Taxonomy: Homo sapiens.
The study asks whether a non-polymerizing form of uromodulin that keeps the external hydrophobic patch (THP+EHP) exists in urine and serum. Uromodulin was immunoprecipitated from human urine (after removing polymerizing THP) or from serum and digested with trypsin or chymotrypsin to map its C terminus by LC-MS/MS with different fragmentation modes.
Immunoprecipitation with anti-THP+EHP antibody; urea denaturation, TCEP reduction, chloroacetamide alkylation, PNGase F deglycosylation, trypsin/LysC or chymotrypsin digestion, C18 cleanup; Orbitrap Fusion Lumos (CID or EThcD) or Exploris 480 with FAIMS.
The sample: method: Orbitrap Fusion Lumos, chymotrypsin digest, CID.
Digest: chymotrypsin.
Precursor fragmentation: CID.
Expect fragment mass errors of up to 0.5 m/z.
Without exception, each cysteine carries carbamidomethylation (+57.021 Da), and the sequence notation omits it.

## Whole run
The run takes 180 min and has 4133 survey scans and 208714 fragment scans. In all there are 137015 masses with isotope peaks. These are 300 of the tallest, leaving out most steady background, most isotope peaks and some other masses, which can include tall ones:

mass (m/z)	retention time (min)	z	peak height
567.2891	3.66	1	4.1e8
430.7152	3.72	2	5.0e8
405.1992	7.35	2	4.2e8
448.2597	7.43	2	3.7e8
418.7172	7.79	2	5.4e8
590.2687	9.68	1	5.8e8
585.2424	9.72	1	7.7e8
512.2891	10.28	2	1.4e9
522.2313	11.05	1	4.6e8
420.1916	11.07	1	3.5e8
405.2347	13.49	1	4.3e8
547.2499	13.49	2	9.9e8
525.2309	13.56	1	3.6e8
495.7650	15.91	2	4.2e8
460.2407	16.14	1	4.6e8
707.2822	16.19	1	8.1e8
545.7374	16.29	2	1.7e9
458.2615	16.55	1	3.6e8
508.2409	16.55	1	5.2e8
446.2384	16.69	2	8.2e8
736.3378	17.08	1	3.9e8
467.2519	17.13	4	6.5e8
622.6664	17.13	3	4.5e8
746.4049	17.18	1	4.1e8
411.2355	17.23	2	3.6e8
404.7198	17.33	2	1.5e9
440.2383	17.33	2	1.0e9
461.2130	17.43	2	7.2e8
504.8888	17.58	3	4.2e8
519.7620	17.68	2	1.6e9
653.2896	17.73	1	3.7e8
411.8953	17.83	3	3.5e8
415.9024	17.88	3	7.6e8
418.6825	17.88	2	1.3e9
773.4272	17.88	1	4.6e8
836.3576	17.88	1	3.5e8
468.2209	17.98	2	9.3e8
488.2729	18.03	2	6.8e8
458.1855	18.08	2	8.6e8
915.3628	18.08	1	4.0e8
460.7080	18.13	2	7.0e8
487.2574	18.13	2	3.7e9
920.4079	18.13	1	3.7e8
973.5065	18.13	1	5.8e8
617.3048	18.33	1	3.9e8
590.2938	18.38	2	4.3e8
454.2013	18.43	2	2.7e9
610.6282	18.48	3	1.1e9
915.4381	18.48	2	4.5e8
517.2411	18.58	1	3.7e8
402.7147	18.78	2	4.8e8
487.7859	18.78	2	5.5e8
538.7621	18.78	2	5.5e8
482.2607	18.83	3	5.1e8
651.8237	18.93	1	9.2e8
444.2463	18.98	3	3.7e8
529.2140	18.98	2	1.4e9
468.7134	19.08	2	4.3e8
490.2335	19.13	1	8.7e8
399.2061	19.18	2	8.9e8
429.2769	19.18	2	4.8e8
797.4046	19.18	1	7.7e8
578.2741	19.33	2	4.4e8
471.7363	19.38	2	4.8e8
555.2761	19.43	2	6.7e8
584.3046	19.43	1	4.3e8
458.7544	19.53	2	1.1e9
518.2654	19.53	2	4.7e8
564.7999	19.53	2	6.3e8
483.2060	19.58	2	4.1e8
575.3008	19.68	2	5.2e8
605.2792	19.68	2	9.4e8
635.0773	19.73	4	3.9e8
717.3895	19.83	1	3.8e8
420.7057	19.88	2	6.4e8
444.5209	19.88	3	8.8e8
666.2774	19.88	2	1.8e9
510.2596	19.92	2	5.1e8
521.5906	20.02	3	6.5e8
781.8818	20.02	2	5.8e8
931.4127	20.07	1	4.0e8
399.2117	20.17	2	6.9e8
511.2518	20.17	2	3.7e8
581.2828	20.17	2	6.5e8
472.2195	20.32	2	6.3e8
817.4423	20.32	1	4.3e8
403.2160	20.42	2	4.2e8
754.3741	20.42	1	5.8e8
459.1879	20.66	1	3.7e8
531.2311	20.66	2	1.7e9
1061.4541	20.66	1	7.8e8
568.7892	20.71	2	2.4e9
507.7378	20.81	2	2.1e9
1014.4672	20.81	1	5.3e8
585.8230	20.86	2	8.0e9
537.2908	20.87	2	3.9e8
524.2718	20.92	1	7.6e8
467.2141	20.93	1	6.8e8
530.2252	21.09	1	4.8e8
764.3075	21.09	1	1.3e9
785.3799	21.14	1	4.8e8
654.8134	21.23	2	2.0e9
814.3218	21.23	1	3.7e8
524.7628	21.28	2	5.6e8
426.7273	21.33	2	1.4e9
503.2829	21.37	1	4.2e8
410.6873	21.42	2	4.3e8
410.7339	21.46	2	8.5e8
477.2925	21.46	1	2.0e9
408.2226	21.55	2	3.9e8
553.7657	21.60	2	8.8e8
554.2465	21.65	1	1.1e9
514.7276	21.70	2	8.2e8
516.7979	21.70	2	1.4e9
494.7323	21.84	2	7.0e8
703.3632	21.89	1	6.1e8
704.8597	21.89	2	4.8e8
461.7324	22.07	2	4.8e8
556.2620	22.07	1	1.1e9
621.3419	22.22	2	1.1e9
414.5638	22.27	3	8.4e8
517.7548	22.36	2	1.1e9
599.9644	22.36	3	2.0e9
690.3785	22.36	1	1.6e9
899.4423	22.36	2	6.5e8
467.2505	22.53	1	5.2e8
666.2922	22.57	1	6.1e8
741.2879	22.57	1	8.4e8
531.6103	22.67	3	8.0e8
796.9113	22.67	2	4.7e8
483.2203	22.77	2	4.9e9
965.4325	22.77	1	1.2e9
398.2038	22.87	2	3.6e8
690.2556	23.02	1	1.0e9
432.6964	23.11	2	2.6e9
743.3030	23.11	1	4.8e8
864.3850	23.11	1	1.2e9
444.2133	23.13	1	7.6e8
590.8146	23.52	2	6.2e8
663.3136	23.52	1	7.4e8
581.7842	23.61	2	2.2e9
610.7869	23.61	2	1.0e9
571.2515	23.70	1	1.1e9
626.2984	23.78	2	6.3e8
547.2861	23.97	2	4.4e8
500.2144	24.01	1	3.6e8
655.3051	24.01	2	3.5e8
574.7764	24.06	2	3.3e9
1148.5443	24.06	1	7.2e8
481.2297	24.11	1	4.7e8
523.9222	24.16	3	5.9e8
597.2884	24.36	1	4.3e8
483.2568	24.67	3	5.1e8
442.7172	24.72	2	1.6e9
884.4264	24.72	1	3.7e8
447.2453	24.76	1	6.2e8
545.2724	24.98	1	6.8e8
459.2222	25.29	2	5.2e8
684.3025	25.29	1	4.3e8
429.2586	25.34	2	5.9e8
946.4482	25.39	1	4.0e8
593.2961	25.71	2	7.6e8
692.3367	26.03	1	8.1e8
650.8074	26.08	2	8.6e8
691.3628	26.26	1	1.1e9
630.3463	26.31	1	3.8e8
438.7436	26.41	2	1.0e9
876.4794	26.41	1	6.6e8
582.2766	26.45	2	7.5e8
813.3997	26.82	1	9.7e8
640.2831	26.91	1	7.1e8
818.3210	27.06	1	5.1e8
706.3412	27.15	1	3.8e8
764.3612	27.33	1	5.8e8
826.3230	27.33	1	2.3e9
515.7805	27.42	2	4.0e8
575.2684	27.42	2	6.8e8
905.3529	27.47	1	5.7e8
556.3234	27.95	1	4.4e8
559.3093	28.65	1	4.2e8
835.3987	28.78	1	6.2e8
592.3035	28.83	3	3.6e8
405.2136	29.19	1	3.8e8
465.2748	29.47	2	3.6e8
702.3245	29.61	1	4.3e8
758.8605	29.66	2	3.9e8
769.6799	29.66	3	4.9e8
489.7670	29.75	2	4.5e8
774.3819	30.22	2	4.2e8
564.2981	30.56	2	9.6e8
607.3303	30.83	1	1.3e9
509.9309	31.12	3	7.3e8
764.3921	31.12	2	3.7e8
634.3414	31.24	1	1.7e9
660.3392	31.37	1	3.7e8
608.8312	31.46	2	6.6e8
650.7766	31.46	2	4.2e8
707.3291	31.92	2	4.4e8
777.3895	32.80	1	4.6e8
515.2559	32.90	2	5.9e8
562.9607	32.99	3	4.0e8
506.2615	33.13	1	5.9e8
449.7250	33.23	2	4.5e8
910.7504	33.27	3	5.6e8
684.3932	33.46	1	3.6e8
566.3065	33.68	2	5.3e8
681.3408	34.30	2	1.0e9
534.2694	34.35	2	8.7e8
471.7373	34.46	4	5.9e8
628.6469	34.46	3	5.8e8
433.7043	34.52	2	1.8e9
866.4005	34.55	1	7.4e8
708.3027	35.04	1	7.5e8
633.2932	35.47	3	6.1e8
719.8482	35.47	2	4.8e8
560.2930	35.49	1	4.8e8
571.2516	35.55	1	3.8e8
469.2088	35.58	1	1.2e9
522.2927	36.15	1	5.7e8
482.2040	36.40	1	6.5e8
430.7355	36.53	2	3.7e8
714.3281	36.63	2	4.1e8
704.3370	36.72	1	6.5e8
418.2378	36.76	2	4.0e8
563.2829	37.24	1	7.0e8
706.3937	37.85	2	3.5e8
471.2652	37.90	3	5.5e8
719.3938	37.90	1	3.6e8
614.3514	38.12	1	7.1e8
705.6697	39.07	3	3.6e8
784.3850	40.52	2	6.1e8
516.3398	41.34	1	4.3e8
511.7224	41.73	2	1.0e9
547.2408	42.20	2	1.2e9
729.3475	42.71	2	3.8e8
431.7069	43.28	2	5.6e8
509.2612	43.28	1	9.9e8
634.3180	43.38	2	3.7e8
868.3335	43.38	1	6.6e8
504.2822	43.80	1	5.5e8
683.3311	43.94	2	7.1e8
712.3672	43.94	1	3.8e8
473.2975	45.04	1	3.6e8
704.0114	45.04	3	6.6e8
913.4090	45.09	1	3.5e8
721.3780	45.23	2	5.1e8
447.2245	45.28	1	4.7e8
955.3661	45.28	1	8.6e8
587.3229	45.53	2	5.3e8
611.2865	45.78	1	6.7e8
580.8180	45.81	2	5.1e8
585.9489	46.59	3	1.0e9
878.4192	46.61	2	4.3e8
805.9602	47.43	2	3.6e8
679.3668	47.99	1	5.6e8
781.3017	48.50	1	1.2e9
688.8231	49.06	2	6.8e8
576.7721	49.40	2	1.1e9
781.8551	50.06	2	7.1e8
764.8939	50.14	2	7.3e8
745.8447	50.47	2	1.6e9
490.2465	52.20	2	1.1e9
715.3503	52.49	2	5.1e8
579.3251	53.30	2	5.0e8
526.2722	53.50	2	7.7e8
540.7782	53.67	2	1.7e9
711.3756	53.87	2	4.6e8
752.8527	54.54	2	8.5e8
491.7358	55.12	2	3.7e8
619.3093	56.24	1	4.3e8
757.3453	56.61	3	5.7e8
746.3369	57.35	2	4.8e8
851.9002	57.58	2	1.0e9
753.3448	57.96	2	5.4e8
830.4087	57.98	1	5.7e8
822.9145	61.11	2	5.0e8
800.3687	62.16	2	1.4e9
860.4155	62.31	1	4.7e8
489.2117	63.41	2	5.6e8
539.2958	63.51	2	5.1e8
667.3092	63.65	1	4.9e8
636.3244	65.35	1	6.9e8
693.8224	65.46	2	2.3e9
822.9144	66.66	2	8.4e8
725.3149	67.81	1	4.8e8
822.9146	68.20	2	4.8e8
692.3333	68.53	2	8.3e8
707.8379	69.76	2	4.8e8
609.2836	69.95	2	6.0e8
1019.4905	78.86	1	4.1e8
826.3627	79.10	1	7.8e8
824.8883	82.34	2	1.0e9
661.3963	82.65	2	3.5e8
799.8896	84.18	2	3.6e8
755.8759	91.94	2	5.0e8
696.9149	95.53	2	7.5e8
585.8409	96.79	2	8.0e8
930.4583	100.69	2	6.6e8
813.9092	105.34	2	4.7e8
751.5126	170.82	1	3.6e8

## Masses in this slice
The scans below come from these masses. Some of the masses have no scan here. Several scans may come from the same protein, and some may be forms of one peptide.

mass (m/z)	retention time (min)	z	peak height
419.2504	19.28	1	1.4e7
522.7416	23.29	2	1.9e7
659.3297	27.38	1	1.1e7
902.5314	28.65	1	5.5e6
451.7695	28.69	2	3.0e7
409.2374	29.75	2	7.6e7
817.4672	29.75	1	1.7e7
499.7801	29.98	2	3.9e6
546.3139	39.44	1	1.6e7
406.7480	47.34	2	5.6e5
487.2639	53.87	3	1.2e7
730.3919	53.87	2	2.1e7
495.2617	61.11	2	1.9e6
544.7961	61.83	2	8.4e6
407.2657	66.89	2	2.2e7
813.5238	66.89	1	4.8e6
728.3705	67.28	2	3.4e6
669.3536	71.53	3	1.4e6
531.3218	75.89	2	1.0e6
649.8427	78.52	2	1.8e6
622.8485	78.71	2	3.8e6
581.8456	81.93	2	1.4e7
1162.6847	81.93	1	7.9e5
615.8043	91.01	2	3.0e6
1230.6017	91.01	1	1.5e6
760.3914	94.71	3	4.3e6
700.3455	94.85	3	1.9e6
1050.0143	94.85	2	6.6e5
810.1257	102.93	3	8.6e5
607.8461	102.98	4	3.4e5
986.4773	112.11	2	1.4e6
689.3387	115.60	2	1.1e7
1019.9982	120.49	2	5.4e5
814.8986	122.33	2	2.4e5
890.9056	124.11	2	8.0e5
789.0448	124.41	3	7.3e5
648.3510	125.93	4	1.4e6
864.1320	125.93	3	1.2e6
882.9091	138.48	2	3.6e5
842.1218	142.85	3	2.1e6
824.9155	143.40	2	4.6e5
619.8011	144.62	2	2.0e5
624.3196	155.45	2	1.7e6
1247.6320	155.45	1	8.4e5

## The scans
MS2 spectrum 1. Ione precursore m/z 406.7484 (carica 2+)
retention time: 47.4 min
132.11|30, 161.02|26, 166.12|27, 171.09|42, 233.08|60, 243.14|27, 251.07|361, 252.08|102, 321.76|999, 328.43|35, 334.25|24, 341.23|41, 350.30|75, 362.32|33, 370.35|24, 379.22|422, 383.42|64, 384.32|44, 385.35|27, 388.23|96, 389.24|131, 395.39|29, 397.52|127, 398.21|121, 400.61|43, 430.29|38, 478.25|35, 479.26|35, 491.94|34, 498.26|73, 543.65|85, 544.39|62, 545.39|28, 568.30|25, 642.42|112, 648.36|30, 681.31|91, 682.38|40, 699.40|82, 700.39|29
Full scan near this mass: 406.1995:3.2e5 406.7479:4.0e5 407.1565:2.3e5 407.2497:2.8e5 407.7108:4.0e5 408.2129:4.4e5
Call: LGPDGKLL (confident, 98%)
Protein: Ketohexokinase (KHK, P50053)
Ion assignments: y6 2+ 321.76; precursor-H2O 2+ 397.52; y6 642.42; b7 681.31; y7 699.40; y7 2+ 350.30; b2 171.09; y4 430.29; y1 132.11; y7 isotope 700.39; b6 568.30

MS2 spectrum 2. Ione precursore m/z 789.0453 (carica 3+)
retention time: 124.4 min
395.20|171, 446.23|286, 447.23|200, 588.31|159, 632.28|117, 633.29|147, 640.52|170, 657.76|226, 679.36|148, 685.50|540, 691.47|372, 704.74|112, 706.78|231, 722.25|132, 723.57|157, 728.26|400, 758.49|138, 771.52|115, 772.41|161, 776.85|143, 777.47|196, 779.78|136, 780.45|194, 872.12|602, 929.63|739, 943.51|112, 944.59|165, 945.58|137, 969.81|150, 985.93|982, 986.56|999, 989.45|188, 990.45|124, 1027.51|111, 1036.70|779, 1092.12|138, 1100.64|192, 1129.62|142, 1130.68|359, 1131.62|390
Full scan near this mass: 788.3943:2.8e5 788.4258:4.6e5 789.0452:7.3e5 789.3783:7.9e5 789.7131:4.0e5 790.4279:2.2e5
Call: HDTSLPDVSATDFEKVDLTQF (probable, 90%)
Protein: Ketohexokinase (KHK, P50053)
Ion assignments: b18 2+ 985.93; b19 2+ 1036.70; b17 2+ 929.63; b16 2+ 872.12; b19 3+ 691.47; b18 3+ 657.76; b20 2+ 1100.64; y3 395.20; b6-H2O 633.29; b14 2+ 758.49; y6 722.25; b19-H2O 2+ 1027.51

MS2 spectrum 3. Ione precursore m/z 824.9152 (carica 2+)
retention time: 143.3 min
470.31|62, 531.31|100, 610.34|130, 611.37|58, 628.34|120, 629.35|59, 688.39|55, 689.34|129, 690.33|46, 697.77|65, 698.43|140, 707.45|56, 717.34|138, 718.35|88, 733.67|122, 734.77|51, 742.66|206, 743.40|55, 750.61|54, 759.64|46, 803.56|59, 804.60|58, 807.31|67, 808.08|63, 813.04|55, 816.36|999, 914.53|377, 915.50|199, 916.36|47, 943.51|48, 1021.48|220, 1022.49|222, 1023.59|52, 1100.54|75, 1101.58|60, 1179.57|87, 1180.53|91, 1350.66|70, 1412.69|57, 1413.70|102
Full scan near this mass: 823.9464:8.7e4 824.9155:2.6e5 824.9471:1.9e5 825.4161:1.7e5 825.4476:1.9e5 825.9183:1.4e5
Call: GEIGLGTPPQ[+0.9840]NFTVAF (possible, 50%) or GEIGLGTPPQN[+0.9840]FTVAF (unlikely, 35%)
Too few site-determining ions to place the modification firmly.
Protein: Napsin-A (NAPSA, O96009)
Ion assignments, assuming the first: y9 1021.48; y6 698.43; b7-H2O 610.34; b7 628.34; y11 1179.57; b5 470.31; b7 isotope 629.35; b7-H2O isotope 611.37; b14 1412.69; b8-H2O 707.45

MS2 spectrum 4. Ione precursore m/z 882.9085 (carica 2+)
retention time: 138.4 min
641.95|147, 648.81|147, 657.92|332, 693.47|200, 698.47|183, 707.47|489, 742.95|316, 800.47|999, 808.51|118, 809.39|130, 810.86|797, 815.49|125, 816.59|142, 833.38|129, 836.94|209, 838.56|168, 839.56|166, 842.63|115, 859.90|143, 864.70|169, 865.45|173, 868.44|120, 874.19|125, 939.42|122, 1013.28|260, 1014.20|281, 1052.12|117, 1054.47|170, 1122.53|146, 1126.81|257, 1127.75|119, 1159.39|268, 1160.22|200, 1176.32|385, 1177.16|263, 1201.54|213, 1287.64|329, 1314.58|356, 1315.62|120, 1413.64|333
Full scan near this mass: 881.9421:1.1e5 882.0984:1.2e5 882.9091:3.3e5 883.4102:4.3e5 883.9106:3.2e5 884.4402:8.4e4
Call: MGSMAPGHVADFLVADF (confident, 99%)
Protein: Ketohexokinase (KHK, P50053)
Ion assignments: b16 2+ 800.47; b14 2+ 707.47; b13 1314.58; b14 1413.64; b13 2+ 657.92; y12 1287.64; b15 2+ 742.95; b12 1201.54; b11 1054.47; y7-NH3 809.39; precursor-H2O 2+ 874.19; b10 939.42; b9 868.44; b13 isotope 1315.62

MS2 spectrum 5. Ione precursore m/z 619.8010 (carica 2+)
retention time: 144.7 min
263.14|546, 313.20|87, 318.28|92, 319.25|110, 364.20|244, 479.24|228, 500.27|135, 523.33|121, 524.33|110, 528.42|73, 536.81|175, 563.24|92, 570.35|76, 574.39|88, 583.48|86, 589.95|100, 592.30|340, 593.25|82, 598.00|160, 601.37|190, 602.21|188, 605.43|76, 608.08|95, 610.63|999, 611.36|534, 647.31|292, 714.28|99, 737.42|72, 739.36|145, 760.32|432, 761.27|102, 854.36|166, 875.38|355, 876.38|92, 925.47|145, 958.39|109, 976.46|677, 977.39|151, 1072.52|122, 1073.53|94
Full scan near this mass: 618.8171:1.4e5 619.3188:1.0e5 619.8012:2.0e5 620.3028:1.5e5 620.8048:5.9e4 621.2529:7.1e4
Call: VGEVDFLDTPF (confident, 99%)
Protein: Electrogenic sodium bicarbonate cotransporter 1 (SLC4A4, Q9Y6R1)
Ion assignments: precursor-H2O 2+ 610.63; b9 976.46; y2 263.14; b7 760.32; b8 875.38; y5 592.30; b6 647.31; y3 364.20; y4 479.24; y7 854.36; b9 isotope 977.39; y6 739.36; b5 500.27; b9-H2O 958.39; b7 isotope 761.27; b10 1073.53; b8 isotope 876.38; y5 isotope 593.25

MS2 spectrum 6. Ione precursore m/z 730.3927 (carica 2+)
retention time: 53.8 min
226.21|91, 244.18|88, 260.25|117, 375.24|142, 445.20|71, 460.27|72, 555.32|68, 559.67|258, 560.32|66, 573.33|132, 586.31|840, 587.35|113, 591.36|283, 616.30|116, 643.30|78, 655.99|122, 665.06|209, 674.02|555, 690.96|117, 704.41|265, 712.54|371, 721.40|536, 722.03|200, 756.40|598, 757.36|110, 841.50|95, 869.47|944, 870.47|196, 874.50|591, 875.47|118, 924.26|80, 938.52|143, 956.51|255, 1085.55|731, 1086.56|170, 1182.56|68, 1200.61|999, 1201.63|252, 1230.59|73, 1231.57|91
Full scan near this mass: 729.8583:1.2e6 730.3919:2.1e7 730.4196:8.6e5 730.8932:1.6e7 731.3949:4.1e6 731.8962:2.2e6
Call: GTGRVDGILSEDKL (confident, 99%)
Protein: Napsin-A (NAPSA, O96009)
Ion assignments: b12 1200.61; b9 869.47; b6 586.31; b11 1085.55; b8 756.40; y8 874.50; precursor-H2O 2+ 721.40; y5 591.36; y6 704.41; b10 956.51; b12 isotope 1201.63; b13 2+ 665.06; b9 isotope 870.47; b11 isotope 1086.56; b10-H2O 938.52; y3 375.24; y5-H2O 573.33; y8 isotope 875.47; y2 260.25; b6 isotope 587.35; b8 isotope 757.36; a9 841.50; b7 643.30; b12-H2O 1182.56

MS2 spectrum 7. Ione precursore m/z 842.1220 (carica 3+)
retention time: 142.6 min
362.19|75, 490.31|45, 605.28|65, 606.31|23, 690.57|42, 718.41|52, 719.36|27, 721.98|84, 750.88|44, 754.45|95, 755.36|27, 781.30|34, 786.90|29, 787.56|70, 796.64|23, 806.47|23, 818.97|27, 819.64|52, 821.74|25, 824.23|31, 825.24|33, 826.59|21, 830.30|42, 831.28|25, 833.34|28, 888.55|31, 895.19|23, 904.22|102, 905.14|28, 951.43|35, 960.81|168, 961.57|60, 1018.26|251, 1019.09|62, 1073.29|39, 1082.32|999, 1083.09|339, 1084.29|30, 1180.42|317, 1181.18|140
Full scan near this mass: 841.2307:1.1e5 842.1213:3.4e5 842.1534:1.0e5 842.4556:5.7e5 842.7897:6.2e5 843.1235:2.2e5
Call: SVEGVRPPMDVLVEQGLLDKPVF (probable, 90%)
Protein: Napsin-A (NAPSA, O96009)
Ion assignments: b20 2+ 1082.32; b22 2+ 1180.42; b19 2+ or y18-H2O 2+ 1018.26; b18 2+ 960.81; b17 2+ 904.22; b21 3+ 754.45; b20 3+ 721.98; y3 362.19; y5 605.28; y6 718.41; y4 490.31; b13 2+ 690.57; y8 888.55; y6 isotope 719.36; b15 2+ 818.97; y5 isotope 606.31

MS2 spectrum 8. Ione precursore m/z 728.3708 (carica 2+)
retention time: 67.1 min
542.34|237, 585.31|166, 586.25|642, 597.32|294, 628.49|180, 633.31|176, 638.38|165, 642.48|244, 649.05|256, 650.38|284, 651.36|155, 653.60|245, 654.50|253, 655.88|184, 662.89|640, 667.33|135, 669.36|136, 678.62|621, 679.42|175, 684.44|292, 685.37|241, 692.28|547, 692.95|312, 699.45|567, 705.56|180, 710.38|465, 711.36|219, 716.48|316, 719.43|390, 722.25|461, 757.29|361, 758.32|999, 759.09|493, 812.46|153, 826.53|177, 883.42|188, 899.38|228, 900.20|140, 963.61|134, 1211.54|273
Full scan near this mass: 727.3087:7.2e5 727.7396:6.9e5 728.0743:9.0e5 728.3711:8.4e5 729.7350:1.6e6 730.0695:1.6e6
Compared with scan 1, this peptide measures about 643.24 Da heavier. Recurring here: that scan's y6 and y7. Shifted by that mass: that scan's b6 to 1211.54 (b13 here).
Call: AEEGADALGPDGKLL (confident, 99%)
Protein: Ketohexokinase (KHK, P50053)
Ion assignments: b14 2+ 662.89; y7 699.45; precursor-H2O 2+ 719.43; b8 757.29; y14 2+ 692.95; b13 1211.54; y6 642.48; y9 883.42; y13 2+ 628.49; y8 812.46

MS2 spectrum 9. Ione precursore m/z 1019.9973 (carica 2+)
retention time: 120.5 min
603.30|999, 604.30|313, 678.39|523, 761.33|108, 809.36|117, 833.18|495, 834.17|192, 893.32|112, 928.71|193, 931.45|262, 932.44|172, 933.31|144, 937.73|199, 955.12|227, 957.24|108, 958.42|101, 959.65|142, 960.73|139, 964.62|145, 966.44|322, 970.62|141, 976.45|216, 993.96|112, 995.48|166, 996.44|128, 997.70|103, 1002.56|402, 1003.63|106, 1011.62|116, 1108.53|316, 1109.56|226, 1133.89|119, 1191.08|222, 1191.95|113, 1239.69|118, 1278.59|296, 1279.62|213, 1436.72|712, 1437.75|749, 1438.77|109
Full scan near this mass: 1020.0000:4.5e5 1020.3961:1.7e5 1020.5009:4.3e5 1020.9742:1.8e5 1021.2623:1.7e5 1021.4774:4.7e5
Call: RDVQYFGEIGLGTPPQN[+0.9840]F (likely, 75%) or RDVQYFGEIGLGTPPQ[+0.9840]NF (unlikely, 15%)
Too few site-determining ions to place the modification firmly.
Protein: Napsin-A (NAPSA, O96009)
Ion assignments, assuming the first: y5 603.30; b13 isotope 1437.75; b13 1436.72; b9 1108.53; y5 isotope 604.30; b11 1278.59; y9 931.45; b9 isotope 1109.56; b11 isotope 1279.62; y9 isotope 932.44; b8 995.48; b8 isotope 996.44; b6 809.36; y7 761.33

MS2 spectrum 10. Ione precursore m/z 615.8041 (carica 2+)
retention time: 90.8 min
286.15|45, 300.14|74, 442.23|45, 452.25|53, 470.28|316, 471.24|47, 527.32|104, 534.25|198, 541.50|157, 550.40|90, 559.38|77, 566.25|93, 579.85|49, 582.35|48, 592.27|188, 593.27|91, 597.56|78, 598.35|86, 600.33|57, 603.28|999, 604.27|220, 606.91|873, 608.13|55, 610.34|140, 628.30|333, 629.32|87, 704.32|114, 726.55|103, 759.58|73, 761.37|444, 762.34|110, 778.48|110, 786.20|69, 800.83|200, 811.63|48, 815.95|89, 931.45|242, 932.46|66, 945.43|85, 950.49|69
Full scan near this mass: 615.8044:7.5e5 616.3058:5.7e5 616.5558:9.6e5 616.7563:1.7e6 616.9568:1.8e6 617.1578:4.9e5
Call: GEIGLGTPPQN[+0.9840]F (probable, 85%)
Protein: Napsin-A (NAPSA, O96009)
Ion assignments: y5 603.28; precursor-H2O 2+ 606.91; y7 761.37; b7 628.30; b5 470.28; y9 931.45; y5 isotope 604.27; b7-H2O 610.34; y6 704.32; y7 isotope 762.34; b6 527.32; b7 isotope 629.32; b3 300.14; b10 950.49; a7 600.33; b5-H2O 452.25; b5 isotope 471.24; a5 442.23

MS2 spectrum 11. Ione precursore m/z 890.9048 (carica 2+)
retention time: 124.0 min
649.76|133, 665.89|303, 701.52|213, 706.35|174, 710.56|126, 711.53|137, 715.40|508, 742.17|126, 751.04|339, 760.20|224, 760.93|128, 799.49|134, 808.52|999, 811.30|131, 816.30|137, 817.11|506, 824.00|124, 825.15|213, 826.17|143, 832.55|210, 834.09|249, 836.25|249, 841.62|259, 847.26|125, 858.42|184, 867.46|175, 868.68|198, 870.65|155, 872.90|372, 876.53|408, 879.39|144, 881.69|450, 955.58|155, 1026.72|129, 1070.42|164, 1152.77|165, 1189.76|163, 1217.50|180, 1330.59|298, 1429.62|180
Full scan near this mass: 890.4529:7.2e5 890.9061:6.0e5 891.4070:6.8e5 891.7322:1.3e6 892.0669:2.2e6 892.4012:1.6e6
Compared with scan 4, this peptide measures about 15.99 Da heavier. Shifted by that mass, divided by the ion's charge: scan 4's b10 to 955.58, b11 to 1070.42, b12 to 1217.50, b13 to 1330.59, b13 2+ to 665.89.
Call: MGSM[+15.9949]APGHVADFLVADF (possible, 60%) or M[+15.9949]GSMAPGHVADFLVADF (unlikely, 35%)
Too few site-determining ions to place the modification firmly.
Protein: Ketohexokinase (KHK, P50053)
Ion assignments, assuming the first: b16 2+ 808.52; b14 2+ 715.40; precursor-H2O 2+ 881.69; b15 2+ 751.04; b13 2+ 665.89; b13 1330.59; b12 1217.50; b14 1429.62; b11 1070.42; b10 955.58; y8-H2O 879.39; y6 711.53

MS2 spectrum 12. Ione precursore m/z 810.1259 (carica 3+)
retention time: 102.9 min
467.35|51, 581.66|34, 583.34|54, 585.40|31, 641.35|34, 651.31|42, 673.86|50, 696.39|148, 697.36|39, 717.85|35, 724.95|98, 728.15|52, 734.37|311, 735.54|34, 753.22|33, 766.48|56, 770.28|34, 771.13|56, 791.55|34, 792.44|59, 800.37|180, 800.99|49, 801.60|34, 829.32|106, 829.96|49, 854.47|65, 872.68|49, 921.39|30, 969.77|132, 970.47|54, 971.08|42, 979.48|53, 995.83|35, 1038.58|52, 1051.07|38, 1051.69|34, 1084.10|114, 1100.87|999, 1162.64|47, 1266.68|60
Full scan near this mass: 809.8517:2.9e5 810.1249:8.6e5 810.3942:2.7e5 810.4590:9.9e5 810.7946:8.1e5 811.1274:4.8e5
Call: REPAELPKLGAPSPGDKPIFVPL (probable, 90%)
Protein: Napsin-A (NAPSA, O96009)
Ion assignments: b21 2+ 1100.87; b21 3+ 734.37; b16-NH3 2+ 800.37; b6 696.39; y12 1266.68; b5 583.34; b13 2+ 673.86; b17 2+ 872.68; b11 1162.64; b6 isotope 697.36; b20 2+ 1051.07; y11 2+ 585.40

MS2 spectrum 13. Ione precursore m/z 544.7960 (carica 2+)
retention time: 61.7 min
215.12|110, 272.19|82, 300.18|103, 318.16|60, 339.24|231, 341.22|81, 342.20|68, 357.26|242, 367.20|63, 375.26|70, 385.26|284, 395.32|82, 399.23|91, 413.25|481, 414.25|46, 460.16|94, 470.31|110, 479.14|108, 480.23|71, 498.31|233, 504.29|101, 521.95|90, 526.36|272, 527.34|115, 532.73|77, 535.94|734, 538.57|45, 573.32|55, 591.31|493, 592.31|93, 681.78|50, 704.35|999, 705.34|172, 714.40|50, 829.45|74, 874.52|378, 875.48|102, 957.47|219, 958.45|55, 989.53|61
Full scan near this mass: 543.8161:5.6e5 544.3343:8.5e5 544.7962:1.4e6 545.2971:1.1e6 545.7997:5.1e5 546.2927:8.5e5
Relative to scan 6, this peptide measures about 371.19 Da lighter. Shared peaks include scan 6's y3, y5, y6 and y8. Shifted by that mass: scan 6's b6 to 215.12 (b2 here), b7 to 272.19 (b3 here), b8 to 385.26 (b4 here), b9 to 498.31 (b5 here), b11 to 714.40 (b7 here).
Call: VDGILSEDKL (confident, 99%)
Protein: Napsin-A (NAPSA, O96009)
Ion assignments: y6 704.35; precursor-H2O 2+ 535.94; y5 591.31; y8 874.52; b4 385.26; a4 or y3-H2O 357.26; b5 498.31; b9 957.47; y6 isotope 705.34; b2 215.12; a5 or b9-H2O 2+ 470.31; y8 isotope 875.48; y4 504.29; y5 isotope 592.31; b3 272.19; b8 829.45; y3 375.26; b4-H2O 367.20; y9 989.53; y5-H2O 573.32; b9 isotope 958.45; b7 714.40

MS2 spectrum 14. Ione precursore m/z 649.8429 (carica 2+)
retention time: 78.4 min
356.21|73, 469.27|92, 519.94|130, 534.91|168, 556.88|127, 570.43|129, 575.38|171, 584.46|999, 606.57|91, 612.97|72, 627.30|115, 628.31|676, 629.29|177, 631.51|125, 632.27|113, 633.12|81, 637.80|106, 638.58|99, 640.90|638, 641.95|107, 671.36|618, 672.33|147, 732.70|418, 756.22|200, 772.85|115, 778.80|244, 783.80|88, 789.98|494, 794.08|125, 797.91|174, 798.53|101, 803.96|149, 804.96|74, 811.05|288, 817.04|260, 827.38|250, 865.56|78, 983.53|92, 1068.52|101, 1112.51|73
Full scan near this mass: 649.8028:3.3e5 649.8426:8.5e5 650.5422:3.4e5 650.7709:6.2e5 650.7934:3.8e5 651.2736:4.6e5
Call: SVEGVRPPMDVL (confident, 99%)
Protein: Napsin-A (NAPSA, O96009)
Ion assignments: b11 2+ 584.46; b6 628.31; precursor-H2O 2+ 640.90; y6 671.36; y7 827.38; b6 isotope 629.29; b10 2+ 534.91; y6 isotope 672.33; y10 2+ 556.88; b10 1068.52; y9 983.53; y11 2+ 606.57; b4-NH3 356.21; y10 1112.51

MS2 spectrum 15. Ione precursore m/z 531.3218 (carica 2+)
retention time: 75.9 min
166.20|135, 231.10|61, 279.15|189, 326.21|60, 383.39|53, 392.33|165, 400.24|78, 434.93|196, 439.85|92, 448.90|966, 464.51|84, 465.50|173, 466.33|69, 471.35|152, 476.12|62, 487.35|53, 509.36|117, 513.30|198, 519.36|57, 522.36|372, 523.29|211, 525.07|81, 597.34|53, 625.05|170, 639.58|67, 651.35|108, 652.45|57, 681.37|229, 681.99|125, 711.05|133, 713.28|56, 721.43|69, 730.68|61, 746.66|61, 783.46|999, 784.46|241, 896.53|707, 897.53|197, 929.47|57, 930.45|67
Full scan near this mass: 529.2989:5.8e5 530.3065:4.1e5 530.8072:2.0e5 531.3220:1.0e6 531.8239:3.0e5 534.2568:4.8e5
Call: IGGIKGASVIF (probable, 90%)
Protein: Napsin-A (NAPSA, O96009)
Ion assignments: b9 783.46; b10 2+ 448.90; b10 896.53; precursor-H2O 2+ 522.36; b9 isotope 784.46; b10 isotope 897.53; y2 279.15; b9 2+ 392.33; y1 166.20; b6-NH3 509.36; y7 721.43; y10-H2O 930.45; b7 597.34

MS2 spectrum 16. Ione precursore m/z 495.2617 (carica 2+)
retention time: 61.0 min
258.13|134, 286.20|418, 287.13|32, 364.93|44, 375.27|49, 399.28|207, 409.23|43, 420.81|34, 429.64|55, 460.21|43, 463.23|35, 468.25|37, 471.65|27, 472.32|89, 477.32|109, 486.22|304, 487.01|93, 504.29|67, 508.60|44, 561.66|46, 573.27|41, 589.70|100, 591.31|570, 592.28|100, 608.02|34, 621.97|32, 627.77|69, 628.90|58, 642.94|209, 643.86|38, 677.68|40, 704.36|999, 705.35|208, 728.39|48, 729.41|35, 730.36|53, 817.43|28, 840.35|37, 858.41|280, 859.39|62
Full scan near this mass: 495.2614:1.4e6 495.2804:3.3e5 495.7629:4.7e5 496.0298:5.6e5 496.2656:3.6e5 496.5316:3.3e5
Against scan 13, the neutral mass is about 99.07 Da lighter. The peaks in common include scan 13's y3, y4, y5 and y6. Shifted by that mass: that scan's b4 to 286.20 (b3 here), b5 to 399.28 (b4 here), b8 to 730.36 (b7 here), b9 to 858.41 (b8 here).
Call: DGILSEDKL (confident, 99%)
Protein: Napsin-A (NAPSA, O96009)
Ion assignments: y6 704.36; y5 591.31; b3 286.20; b8 858.41; y6 isotope 705.35; b4 399.28; a3 258.13; y5 isotope 592.28; y4 504.29; b8 isotope 859.39; b7 730.36; y3 375.27; y7 2+ 409.23; y5-H2O 573.27; b8-H2O 840.35; b5-H2O 468.25; y7 817.43

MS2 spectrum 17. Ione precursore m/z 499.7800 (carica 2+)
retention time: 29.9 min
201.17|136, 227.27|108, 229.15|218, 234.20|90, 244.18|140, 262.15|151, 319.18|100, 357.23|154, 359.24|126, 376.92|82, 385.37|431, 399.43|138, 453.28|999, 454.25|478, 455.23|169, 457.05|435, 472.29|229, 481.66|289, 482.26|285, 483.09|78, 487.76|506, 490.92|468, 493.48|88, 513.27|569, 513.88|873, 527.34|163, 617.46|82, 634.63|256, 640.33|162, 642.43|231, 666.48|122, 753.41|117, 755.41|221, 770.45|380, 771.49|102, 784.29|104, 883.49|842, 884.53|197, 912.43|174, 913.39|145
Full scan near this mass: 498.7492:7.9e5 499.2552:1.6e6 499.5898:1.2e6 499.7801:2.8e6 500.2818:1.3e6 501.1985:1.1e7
Call: VEQGLLDKP (confident, 99%)
Protein: Napsin-A (NAPSA, O96009)
Ion assignments: b8 883.49; precursor-H2O 2+ 490.92; y7 770.45; y6 642.43; y4 472.29; b7 755.41; b2 229.15; b8 isotope 884.53; b5 527.34; b6 640.33; b3 357.23; y2 244.18; a2 201.17; y3 359.24; y7-NH3 753.41; y7 isotope 771.49

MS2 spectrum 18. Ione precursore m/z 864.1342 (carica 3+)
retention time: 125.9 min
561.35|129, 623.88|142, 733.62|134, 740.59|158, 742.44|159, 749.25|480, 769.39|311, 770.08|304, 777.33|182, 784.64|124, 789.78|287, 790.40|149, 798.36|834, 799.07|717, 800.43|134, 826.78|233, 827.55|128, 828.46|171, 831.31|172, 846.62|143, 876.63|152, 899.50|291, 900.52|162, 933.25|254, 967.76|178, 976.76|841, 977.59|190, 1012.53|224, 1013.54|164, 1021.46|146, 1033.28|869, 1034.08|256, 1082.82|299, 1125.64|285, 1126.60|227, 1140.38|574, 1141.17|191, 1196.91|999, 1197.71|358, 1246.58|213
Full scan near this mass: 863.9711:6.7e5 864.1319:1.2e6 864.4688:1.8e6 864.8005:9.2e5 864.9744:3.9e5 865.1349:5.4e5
Call: VVLDVISLVDKYPKEDSEIRCL (confident, 99%)
Protein: Ketohexokinase (KHK, P50053)
Ion assignments: y20 2+ 1196.91; y17 2+ 1033.28; y16 2+ 976.76; y20 3+ 798.36; y19 2+ 1140.38; y12 2+ 769.39; y18 2+ 1082.82; y15 2+ 933.25; y13 2+ 826.78; y10 1246.58; y6 777.33; y21 3+ 831.31; y14 2+ 876.63; y8 1021.46; y10 2+ 623.88; y4 561.35

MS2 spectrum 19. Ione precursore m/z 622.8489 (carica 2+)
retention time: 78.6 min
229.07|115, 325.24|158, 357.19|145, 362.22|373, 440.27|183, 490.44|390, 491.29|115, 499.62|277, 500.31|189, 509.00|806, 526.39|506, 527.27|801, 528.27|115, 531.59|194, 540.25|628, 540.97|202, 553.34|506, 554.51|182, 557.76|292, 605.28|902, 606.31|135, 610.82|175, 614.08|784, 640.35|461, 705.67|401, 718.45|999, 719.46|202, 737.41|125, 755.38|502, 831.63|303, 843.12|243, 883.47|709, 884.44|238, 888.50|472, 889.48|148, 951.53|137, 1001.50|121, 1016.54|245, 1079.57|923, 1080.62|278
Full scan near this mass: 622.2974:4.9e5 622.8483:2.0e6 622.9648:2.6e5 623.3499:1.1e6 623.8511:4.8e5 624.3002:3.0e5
Relative to scan 17, this peptide measures about 246.14 Da heavier. Shared peaks include scan 17's b2, b3, b5, b6, b7 and b8. Shifted by that mass: that scan's y2 to 490.44 (y4 here), y3 to 605.28 (y5 here), y4 to 718.45 (y6 here), y6 to 888.50 (y8 here), y7 to 1016.54 (y9 here).
Call: VEQGLLDKPVF (confident, 99%)
Protein: Napsin-A (NAPSA, O96009)
Ion assignments: y6 718.45; b10 1079.57; y5 605.28; y9 2+ 509.00; b5 527.27; precursor-H2O 2+ 614.08; b8 883.47; b10 2+ 540.25; b7 755.38; y8 888.50; b6 640.35; y4 490.44; y3 362.22; y7 831.63; b10 isotope 1080.62; y9 1016.54; b8 isotope 884.44; y6 isotope 719.46; y8 isotope 889.48; b3 357.19; y5 isotope 606.31; b7-H2O 737.41; b2 229.07; y4 isotope 491.29; b5 isotope 528.27

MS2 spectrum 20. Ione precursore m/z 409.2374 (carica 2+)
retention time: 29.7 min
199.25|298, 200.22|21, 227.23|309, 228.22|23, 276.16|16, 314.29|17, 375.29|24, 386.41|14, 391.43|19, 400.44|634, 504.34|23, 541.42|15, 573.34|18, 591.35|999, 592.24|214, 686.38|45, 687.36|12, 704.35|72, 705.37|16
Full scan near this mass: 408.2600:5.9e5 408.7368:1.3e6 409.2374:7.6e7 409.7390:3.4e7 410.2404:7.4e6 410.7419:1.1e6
Relative to scan 16, the neutral mass is about 172.05 Da lighter. Recurring here: scan 16's y3, y4, y5 and y6. Moved by the same mass: scan 16's b4 to 227.23 (b2 here).
Call: ILSEDKL (probable, 90%)
Protein: Napsin-A (NAPSA, O96009)
Ion assignments: y5 591.35; precursor-H2O 2+ 400.44; b2 227.23; a2 199.25; y5 isotope 592.24; y6 704.35; y3 375.29; y4 504.34; y5-H2O 573.34; b3 314.29; y6 isotope 705.37

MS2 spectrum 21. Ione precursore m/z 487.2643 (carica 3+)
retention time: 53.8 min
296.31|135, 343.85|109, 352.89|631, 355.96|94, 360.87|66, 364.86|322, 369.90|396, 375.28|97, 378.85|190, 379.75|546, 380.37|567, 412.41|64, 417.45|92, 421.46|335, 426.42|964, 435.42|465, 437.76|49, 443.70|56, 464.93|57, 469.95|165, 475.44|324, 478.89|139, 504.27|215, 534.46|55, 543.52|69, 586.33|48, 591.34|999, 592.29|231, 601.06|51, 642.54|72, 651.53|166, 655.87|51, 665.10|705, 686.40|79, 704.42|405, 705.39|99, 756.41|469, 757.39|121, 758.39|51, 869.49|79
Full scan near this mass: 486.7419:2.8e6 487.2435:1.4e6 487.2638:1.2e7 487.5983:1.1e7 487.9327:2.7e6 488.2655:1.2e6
Same neutral mass as scan 6, in a different charge state and at about the same time. The peaks in common include scan 6's b6, b8, b9, b13 2+, y3, y5 and y6.
Call: GTGRVDGILSEDKL (confident, 99%)
Protein: Napsin-A (NAPSA, O96009)
Ion assignments: y5 591.34; b9-H2O 2+ 426.42; b13 2+ 665.10; y6 2+ 352.89; b8 756.41; b9 2+ 435.42; y6 704.42; b8-H2O 2+ 369.90; y5 isotope 592.29; y4 504.27; b8 2+ 378.85; y12 2+ 651.53; b10-H2O 2+ 469.95; b10 2+ 478.89; y5 2+ 296.31; b8 isotope 757.39; y6 isotope 705.39; y3 375.28; b9 869.49; y6-H2O 686.40; y12-H2O 2+ 642.54; b11 2+ 543.52; b11-H2O 2+ 534.46; b13-H2O 2+ 655.87; b12 2+ 601.06; y8 2+ 437.76; b6 586.33

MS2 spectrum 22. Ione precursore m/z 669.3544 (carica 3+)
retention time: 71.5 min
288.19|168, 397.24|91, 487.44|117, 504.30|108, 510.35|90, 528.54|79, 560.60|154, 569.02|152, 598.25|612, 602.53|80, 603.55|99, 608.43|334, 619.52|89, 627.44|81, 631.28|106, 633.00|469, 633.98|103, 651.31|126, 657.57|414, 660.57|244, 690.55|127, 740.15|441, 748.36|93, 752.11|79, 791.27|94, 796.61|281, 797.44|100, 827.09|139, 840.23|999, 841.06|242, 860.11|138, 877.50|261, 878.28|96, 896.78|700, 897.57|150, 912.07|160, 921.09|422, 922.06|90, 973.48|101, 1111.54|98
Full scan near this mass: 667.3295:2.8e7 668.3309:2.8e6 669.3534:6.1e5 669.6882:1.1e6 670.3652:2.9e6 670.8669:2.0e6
Call: DVISLVDKYPKEDSEIR (confident, 99%)
Protein: Ketohexokinase (KHK, P50053)
Ion assignments: y14 2+ 840.23; y15 2+ 896.78; y15 3+ 598.25; y10 2+ 633.00; y12 2+ 740.15; y13 2+ 796.61; y2 288.19; y14 3+ or y9-NH3 2+ 560.60; y9 2+ 569.02; b15 2+ 860.11; y11 2+ 690.55; y8 2+ 487.44; y4 504.30; y16 3+ 631.28; y8 973.48; y6 748.36; b4-H2O 397.24; b5-H2O 510.35; y5 619.52; b6 627.44; b5 528.54; b13 2+ 752.11

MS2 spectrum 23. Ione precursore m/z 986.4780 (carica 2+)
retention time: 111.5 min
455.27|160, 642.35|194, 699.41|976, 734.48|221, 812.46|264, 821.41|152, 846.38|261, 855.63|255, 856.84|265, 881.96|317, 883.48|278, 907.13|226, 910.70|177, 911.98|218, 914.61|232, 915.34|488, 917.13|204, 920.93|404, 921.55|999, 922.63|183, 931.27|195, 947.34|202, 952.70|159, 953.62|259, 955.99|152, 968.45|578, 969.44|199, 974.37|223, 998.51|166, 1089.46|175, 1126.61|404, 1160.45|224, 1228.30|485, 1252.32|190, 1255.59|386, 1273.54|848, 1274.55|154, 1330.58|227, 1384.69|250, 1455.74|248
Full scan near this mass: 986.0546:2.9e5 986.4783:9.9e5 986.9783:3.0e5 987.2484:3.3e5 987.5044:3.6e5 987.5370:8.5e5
Against scan 8, the neutral mass is about 516.21 Da heavier. Shared peaks include scan 8's y6, y7, y8 and y9. Shifted by that mass, divided by the ion's charge: that scan's b8 to 1273.54 (b12 here), b14 2+ to 920.93 (b18 2+ here).
Call: VCAWAEEGADALGPDGKLL (confident, 99%)
Protein: Ketohexokinase (KHK, P50053)
Ion assignments: y7 699.41; b12 1273.54; y12 1126.61; b18 2+ 920.93; y13 1255.59; y9 883.48; y17 2+ 856.84; y8 812.46; b7 846.38; y14 1384.69; y15 1455.74; b13 1330.58; b11 1160.45; b9 974.37; y6 642.35; b10 1089.46; y10 998.51; b12 isotope 1274.55; y16 2+ 821.41

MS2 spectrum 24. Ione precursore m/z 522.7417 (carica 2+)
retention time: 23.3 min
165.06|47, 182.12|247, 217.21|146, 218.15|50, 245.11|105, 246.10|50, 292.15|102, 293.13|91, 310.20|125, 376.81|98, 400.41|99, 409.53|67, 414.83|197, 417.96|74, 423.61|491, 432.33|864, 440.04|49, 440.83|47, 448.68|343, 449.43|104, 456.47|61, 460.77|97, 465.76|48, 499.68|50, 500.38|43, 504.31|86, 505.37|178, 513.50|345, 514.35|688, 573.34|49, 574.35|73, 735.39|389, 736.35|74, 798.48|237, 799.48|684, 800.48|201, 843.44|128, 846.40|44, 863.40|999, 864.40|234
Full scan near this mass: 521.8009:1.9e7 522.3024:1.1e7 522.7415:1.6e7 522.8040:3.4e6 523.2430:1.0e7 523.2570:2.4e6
Call: SNYRDVQY (confident, 99%)
Protein: Napsin-A (NAPSA, O96009)
Ion assignments: b7 863.40; b7 2+ 432.33; b6 735.39; precursor-H2O 2+ 513.50; y1 182.12; b7 isotope 864.40; y6 843.44; y2 310.20; y2-H2O 292.15; b4-NH3 504.31; b6 isotope 736.35; y1-NH3 165.06; b7-NH3 846.40

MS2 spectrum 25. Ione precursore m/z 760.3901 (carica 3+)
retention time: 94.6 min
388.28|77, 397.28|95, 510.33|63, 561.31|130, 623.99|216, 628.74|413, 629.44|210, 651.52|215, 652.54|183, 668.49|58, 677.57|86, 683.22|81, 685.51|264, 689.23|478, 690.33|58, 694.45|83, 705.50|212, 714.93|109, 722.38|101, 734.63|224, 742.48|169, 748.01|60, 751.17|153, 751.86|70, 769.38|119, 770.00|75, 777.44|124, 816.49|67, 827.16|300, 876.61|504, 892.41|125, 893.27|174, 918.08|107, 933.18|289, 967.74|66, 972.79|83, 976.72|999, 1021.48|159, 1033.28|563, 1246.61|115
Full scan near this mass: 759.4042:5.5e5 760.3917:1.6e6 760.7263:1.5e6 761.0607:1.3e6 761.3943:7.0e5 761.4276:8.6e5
Against scan 22, this peptide measures about 273.11 Da heavier. Shared peaks include scan 22's b13 2+. Shifted by that mass: that scan's y2 to 561.31 (y4 here), y4 to 777.44 (y6 here), y5 to 892.41 (y7 here), y6 to 1021.48 (y8 here), y8 to 1246.61 (y10 here).
Call: DVISLVDKYPKEDSEIRCL (confident, 99%)
Protein: Ketohexokinase (KHK, P50053)
Ion assignments: y16 2+ 976.72; y17 2+ 1033.28; y14 2+ 876.61; y17 3+ 689.23; y13 2+ 827.16; y15 2+ 933.18; b12-H2O 2+ 685.51; y10 2+ 623.99; y16 3+ 651.52; y11 2+ 705.50; b7 742.48; y8 1021.48; y4 561.31; y7 892.41; y6 777.44; y12 2+ 769.38; y10 1246.61; y18 3+ 722.38; b4-H2O 397.28; b12 2+ 694.45; b13 2+ 751.86; y16-H2O 2+ 967.74; b5-H2O 510.33

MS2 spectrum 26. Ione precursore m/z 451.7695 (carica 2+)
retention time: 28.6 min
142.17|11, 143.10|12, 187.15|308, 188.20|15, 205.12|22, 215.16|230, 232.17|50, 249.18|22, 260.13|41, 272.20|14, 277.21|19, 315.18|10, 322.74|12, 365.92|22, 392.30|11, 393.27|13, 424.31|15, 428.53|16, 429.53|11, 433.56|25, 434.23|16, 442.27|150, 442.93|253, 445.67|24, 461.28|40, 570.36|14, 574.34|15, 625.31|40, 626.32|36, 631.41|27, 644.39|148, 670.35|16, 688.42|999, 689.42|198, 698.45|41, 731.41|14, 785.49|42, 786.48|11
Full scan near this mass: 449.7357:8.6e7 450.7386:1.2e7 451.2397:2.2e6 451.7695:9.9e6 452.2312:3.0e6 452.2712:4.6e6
Call: TIGGIKGASV (confident, 99%)
Protein: Napsin-A (NAPSA, O96009)
Ion assignments: y8 688.42; a2 187.15; precursor-H2O 2+ 442.93; b2 215.16; y8 isotope 689.42; b5 442.27; b9 785.49; b8 698.45; y5 461.28; y7 631.41; y2 205.12; b6 570.36; b9 isotope 786.48

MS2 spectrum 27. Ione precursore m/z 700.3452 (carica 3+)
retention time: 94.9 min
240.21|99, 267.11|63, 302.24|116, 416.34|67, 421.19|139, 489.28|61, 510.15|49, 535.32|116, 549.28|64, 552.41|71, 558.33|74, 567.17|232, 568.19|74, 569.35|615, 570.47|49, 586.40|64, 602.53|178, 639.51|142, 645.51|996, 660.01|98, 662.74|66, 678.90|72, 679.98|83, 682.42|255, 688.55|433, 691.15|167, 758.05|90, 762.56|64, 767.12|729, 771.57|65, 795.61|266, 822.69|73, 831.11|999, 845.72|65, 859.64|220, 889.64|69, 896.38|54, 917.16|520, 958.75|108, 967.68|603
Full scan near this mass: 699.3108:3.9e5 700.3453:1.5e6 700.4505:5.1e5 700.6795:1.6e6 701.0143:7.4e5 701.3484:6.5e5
Call: HSDAFPPPRVVDTLGAGDTF (confident, 99%)
Protein: Ketohexokinase (KHK, P50053)
Ion assignments: b16 2+ 831.11; b19 3+ 645.51; b14 2+ 767.12; b19 2+ 967.68; b18 2+ 917.16; b15 2+ 795.61; y6 567.17; b17 2+ 859.64; b11 2+ 602.53; y4-H2O 421.19; b12 2+ 660.01; b14-H2O 2+ 758.05; y7 679.98; b5 558.33; y6 isotope 568.19; y15 2+ 771.57; y6-H2O 549.28; y2 267.11; y9 896.38; y5 510.15

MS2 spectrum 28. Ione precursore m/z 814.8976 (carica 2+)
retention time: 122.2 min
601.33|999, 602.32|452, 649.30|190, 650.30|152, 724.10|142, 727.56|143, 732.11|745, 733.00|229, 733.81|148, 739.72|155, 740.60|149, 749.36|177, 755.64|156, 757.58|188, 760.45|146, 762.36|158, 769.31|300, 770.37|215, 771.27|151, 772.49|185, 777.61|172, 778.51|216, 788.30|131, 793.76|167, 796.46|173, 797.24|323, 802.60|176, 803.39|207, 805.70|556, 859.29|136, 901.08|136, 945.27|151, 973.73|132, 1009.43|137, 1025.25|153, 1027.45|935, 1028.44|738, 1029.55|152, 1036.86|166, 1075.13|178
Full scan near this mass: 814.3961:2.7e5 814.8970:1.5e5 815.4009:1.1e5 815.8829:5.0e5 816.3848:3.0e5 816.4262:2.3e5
Call: ILGEEDDSPAPPQLF with an M+1 precursor (possible, 60%)
Protein: Electrogenic sodium bicarbonate cotransporter 1 (SLC4A4, Q9Y6R1), if the peptide is right
Ion assignments: y5 601.33; b10 1027.45; b10 isotope 1028.44; precursor-H2O 2+ 805.70; y5 isotope 602.32; y7 769.31; b7 772.49; b10-H2O 1009.43; b8 859.29

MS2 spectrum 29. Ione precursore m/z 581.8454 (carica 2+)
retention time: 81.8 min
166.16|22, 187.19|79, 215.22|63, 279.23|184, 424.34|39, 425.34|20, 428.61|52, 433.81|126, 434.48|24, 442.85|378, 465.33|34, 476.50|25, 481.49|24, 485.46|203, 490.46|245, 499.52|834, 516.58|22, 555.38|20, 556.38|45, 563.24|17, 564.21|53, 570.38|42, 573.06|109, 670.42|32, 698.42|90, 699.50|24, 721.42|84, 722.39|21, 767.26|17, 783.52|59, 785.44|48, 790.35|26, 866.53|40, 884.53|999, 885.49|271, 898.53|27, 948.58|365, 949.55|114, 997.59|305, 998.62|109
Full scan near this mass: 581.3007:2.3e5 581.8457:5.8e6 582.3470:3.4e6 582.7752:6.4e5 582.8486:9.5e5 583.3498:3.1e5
Against scan 15, this peptide measures about 101.05 Da heavier. The peaks in common include scan 15's y1, y2 and y7. Shifted by that mass, divided by the ion's charge: scan 15's b7 to 698.42 (b8 here), b9 to 884.53 (b10 here), b9 2+ to 442.85 (b10 2+ here), b10 to 997.59 (b11 here), b10 2+ to 499.52 (b11 2+ here).
Call: TIGGIKGASVIF (confident, 99%)
Protein: Napsin-A (NAPSA, O96009)
Ion assignments: b10 884.53; b11 2+ 499.52; b10 2+ 442.85; y10 948.58; b11 997.59; b10 isotope 885.49; b11-H2O 2+ 490.46; y2 279.23; b10-H2O 2+ 433.81; y10 isotope 949.55; b11 isotope 998.62; precursor-H2O 2+ 573.06; b8 698.42; y7 721.42; a2 187.19; b2 215.22; b9 785.44; b6 570.38; b10-H2O 866.53; b5-H2O 424.34; y4 465.33; a8 670.42; b8 isotope 699.50; y1 166.16; y7 isotope 722.39

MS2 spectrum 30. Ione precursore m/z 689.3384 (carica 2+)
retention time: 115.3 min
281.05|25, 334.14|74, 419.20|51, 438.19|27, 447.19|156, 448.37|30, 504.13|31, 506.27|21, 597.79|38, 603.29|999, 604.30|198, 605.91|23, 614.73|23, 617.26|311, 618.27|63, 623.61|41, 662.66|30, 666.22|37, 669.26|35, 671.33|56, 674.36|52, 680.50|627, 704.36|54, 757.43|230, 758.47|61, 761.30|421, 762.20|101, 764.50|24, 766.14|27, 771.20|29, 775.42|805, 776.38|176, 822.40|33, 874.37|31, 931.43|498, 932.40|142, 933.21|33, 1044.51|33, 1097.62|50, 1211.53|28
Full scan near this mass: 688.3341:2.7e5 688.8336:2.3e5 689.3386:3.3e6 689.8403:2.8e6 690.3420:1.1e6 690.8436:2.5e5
Relative to scan 10, this peptide measures about 147.07 Da heavier. The peaks in common include scan 10's y5, y6, y7 and y9. Shifted by that mass: that scan's b3 to 447.19 (b4 here), b5 to 617.26 (b6 here), b6 to 674.36 (b7 here), b7 to 775.42 (b8 here), b10 to 1097.62 (b11 here).
Call: FGEIGLGTPPQN[+0.9840]F (likely, 75%)
Protein: Napsin-A (NAPSA, O96009), if the peptide is right
Ion assignments: y5 603.29; b8 775.42; precursor-H2O 2+ 680.50; y9 931.43; y7 761.30; b6 617.26; b8-H2O 757.43; y5 isotope 604.30; b8 isotope 776.38; b4 447.19; y9 isotope 932.40; y7 isotope 762.20; b3 334.14; b6 isotope 618.27; b8-H2O isotope 758.47; y6 704.36; b7 674.36; a4 419.20; b11 1097.62; y10 1044.51; y8 874.37; b5 504.13; b4 isotope 448.37; y2 281.05; y4 506.27

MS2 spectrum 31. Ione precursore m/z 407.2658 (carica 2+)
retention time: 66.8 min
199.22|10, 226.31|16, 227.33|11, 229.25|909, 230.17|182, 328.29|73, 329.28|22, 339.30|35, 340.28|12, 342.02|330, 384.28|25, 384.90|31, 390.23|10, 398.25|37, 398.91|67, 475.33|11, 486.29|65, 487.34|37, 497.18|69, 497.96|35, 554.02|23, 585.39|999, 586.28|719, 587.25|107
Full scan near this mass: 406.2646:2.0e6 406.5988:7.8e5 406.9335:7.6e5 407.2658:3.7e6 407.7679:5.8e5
Call: KPIFVPL (confident, 99%)
Protein: Napsin-A (NAPSA, O96009)
Ion assignments: b5 585.39; y2 229.25; b6 2+ 342.02; y3 328.29; b4 486.29; precursor-H2O 2+ 398.25; b3 339.30

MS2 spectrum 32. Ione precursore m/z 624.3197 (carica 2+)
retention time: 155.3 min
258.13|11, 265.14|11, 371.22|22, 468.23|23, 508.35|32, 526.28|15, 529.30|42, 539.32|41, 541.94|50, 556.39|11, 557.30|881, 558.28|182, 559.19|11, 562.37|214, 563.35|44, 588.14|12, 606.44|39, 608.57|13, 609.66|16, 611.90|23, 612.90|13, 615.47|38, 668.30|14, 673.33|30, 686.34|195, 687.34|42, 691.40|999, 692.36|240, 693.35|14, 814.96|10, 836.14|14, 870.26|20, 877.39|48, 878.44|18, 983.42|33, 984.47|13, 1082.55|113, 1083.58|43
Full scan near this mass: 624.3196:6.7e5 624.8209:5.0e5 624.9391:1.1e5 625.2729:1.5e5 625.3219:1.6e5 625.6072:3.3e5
Call: GEALWEPSLVF (confident, 99%)
Protein: Napsin-A (NAPSA, O96009)
Ion assignments: y6 691.40; b5 557.30; y6 isotope 692.36; y5 562.37; b6 686.34; b5 isotope 558.28; b10 1082.55; y7 877.39; y5 isotope 563.35; b10 isotope 1083.58; a5 529.30; b6 isotope 687.34; b5-H2O 539.32; precursor-H2O 2+ 615.47; b9 983.42; y6-H2O 673.33; b4 371.22; y7 isotope 878.44; b6-H2O 668.30; b9 isotope 984.47; y2 265.14; b3 258.13

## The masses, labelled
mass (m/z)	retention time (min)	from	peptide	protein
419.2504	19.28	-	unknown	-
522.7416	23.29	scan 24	SNYRDVQY	NAPSA
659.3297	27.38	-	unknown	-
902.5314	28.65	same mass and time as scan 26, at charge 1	TIGGIKGASV	NAPSA
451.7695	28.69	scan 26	TIGGIKGASV	NAPSA
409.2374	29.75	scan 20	ILSEDKL	NAPSA
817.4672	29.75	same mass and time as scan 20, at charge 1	ILSEDKL	NAPSA
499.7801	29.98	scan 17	VEQGLLDKP	NAPSA
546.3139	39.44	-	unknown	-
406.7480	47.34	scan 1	LGPDGKLL	KHK
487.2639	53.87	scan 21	GTGRVDGILSEDKL	NAPSA
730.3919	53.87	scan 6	GTGRVDGILSEDKL	NAPSA
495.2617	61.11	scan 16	DGILSEDKL	NAPSA
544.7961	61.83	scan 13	VDGILSEDKL	NAPSA
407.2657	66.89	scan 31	KPIFVPL	NAPSA
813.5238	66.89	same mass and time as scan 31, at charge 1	KPIFVPL	NAPSA
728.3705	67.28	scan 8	AEEGADALGPDGKLL	KHK
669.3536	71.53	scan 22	DVISLVDKYPKEDSEIR	KHK
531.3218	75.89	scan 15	IGGIKGASVIF	NAPSA
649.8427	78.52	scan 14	SVEGVRPPMDVL	NAPSA
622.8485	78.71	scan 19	VEQGLLDKPVF	NAPSA
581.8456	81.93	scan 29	TIGGIKGASVIF	NAPSA
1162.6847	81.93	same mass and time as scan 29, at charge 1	TIGGIKGASVIF	NAPSA
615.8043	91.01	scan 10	GEIGLGTPPQN[+0.9840]F	NAPSA
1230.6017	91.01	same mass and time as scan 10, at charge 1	GEIGLGTPPQN[+0.9840]F	NAPSA
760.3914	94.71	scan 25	DVISLVDKYPKEDSEIRCL	KHK
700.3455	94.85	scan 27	HSDAFPPPRVVDTLGAGDTF	KHK
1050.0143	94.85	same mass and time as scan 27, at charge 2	HSDAFPPPRVVDTLGAGDTF	KHK
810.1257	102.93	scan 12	REPAELPKLGAPSPGDKPIFVPL	NAPSA
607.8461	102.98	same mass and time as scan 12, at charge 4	REPAELPKLGAPSPGDKPIFVPL	NAPSA
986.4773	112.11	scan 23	VCAWAEEGADALGPDGKLL	KHK
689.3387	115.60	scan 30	FGEIGLGTPPQN[+0.9840]F (uncertain)	NAPSA, if the peptide is right
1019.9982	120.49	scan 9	RDVQYFGEIGLGTPPQN[+0.9840]F (site uncertain)	NAPSA
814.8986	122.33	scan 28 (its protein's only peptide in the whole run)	ILGEEDDSPAPPQLF with an M+1 precursor (uncertain)	SLC4A4, if the peptide is right (rests on one peptide)
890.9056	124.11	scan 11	MGSM[+15.9949]APGHVADFLVADF (site uncertain)	KHK
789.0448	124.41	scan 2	HDTSLPDVSATDFEKVDLTQF	KHK
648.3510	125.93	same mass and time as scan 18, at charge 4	VVLDVISLVDKYPKEDSEIRCL	KHK
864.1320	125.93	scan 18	VVLDVISLVDKYPKEDSEIRCL	KHK
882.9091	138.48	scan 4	MGSMAPGHVADFLVADF	KHK
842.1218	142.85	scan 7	SVEGVRPPMDVLVEQGLLDKPVF	NAPSA
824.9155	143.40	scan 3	GEIGLGTPPQ[+0.9840]NFTVAF (site uncertain)	NAPSA
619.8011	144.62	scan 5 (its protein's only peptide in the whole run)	VGEVDFLDTPF	SLC4A4 (rests on one peptide)
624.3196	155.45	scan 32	GEALWEPSLVF	NAPSA
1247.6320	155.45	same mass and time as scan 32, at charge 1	GEALWEPSLVF	NAPSA

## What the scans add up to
- Scans 1, 2, 4, 8, 11, 18, 22, 23, 25 and 27: 9 peptides of Ketohexokinase (KHK, P50053). These scans cover residues 12-33, 60-76, 113-133 and 222-260 of its 298 residues.
- Scans 3, 6, 7, 9, 10, 12, 13, 14, 15, 16, 17, 19, 20, 21, 24, 26, 29, 31 and 32: 18 peptides of Napsin-A (NAPSA, O96009). These scans cover residues 48-95, 142-178 and 195-217 of its 420 residues. Scan 30 may belong here too.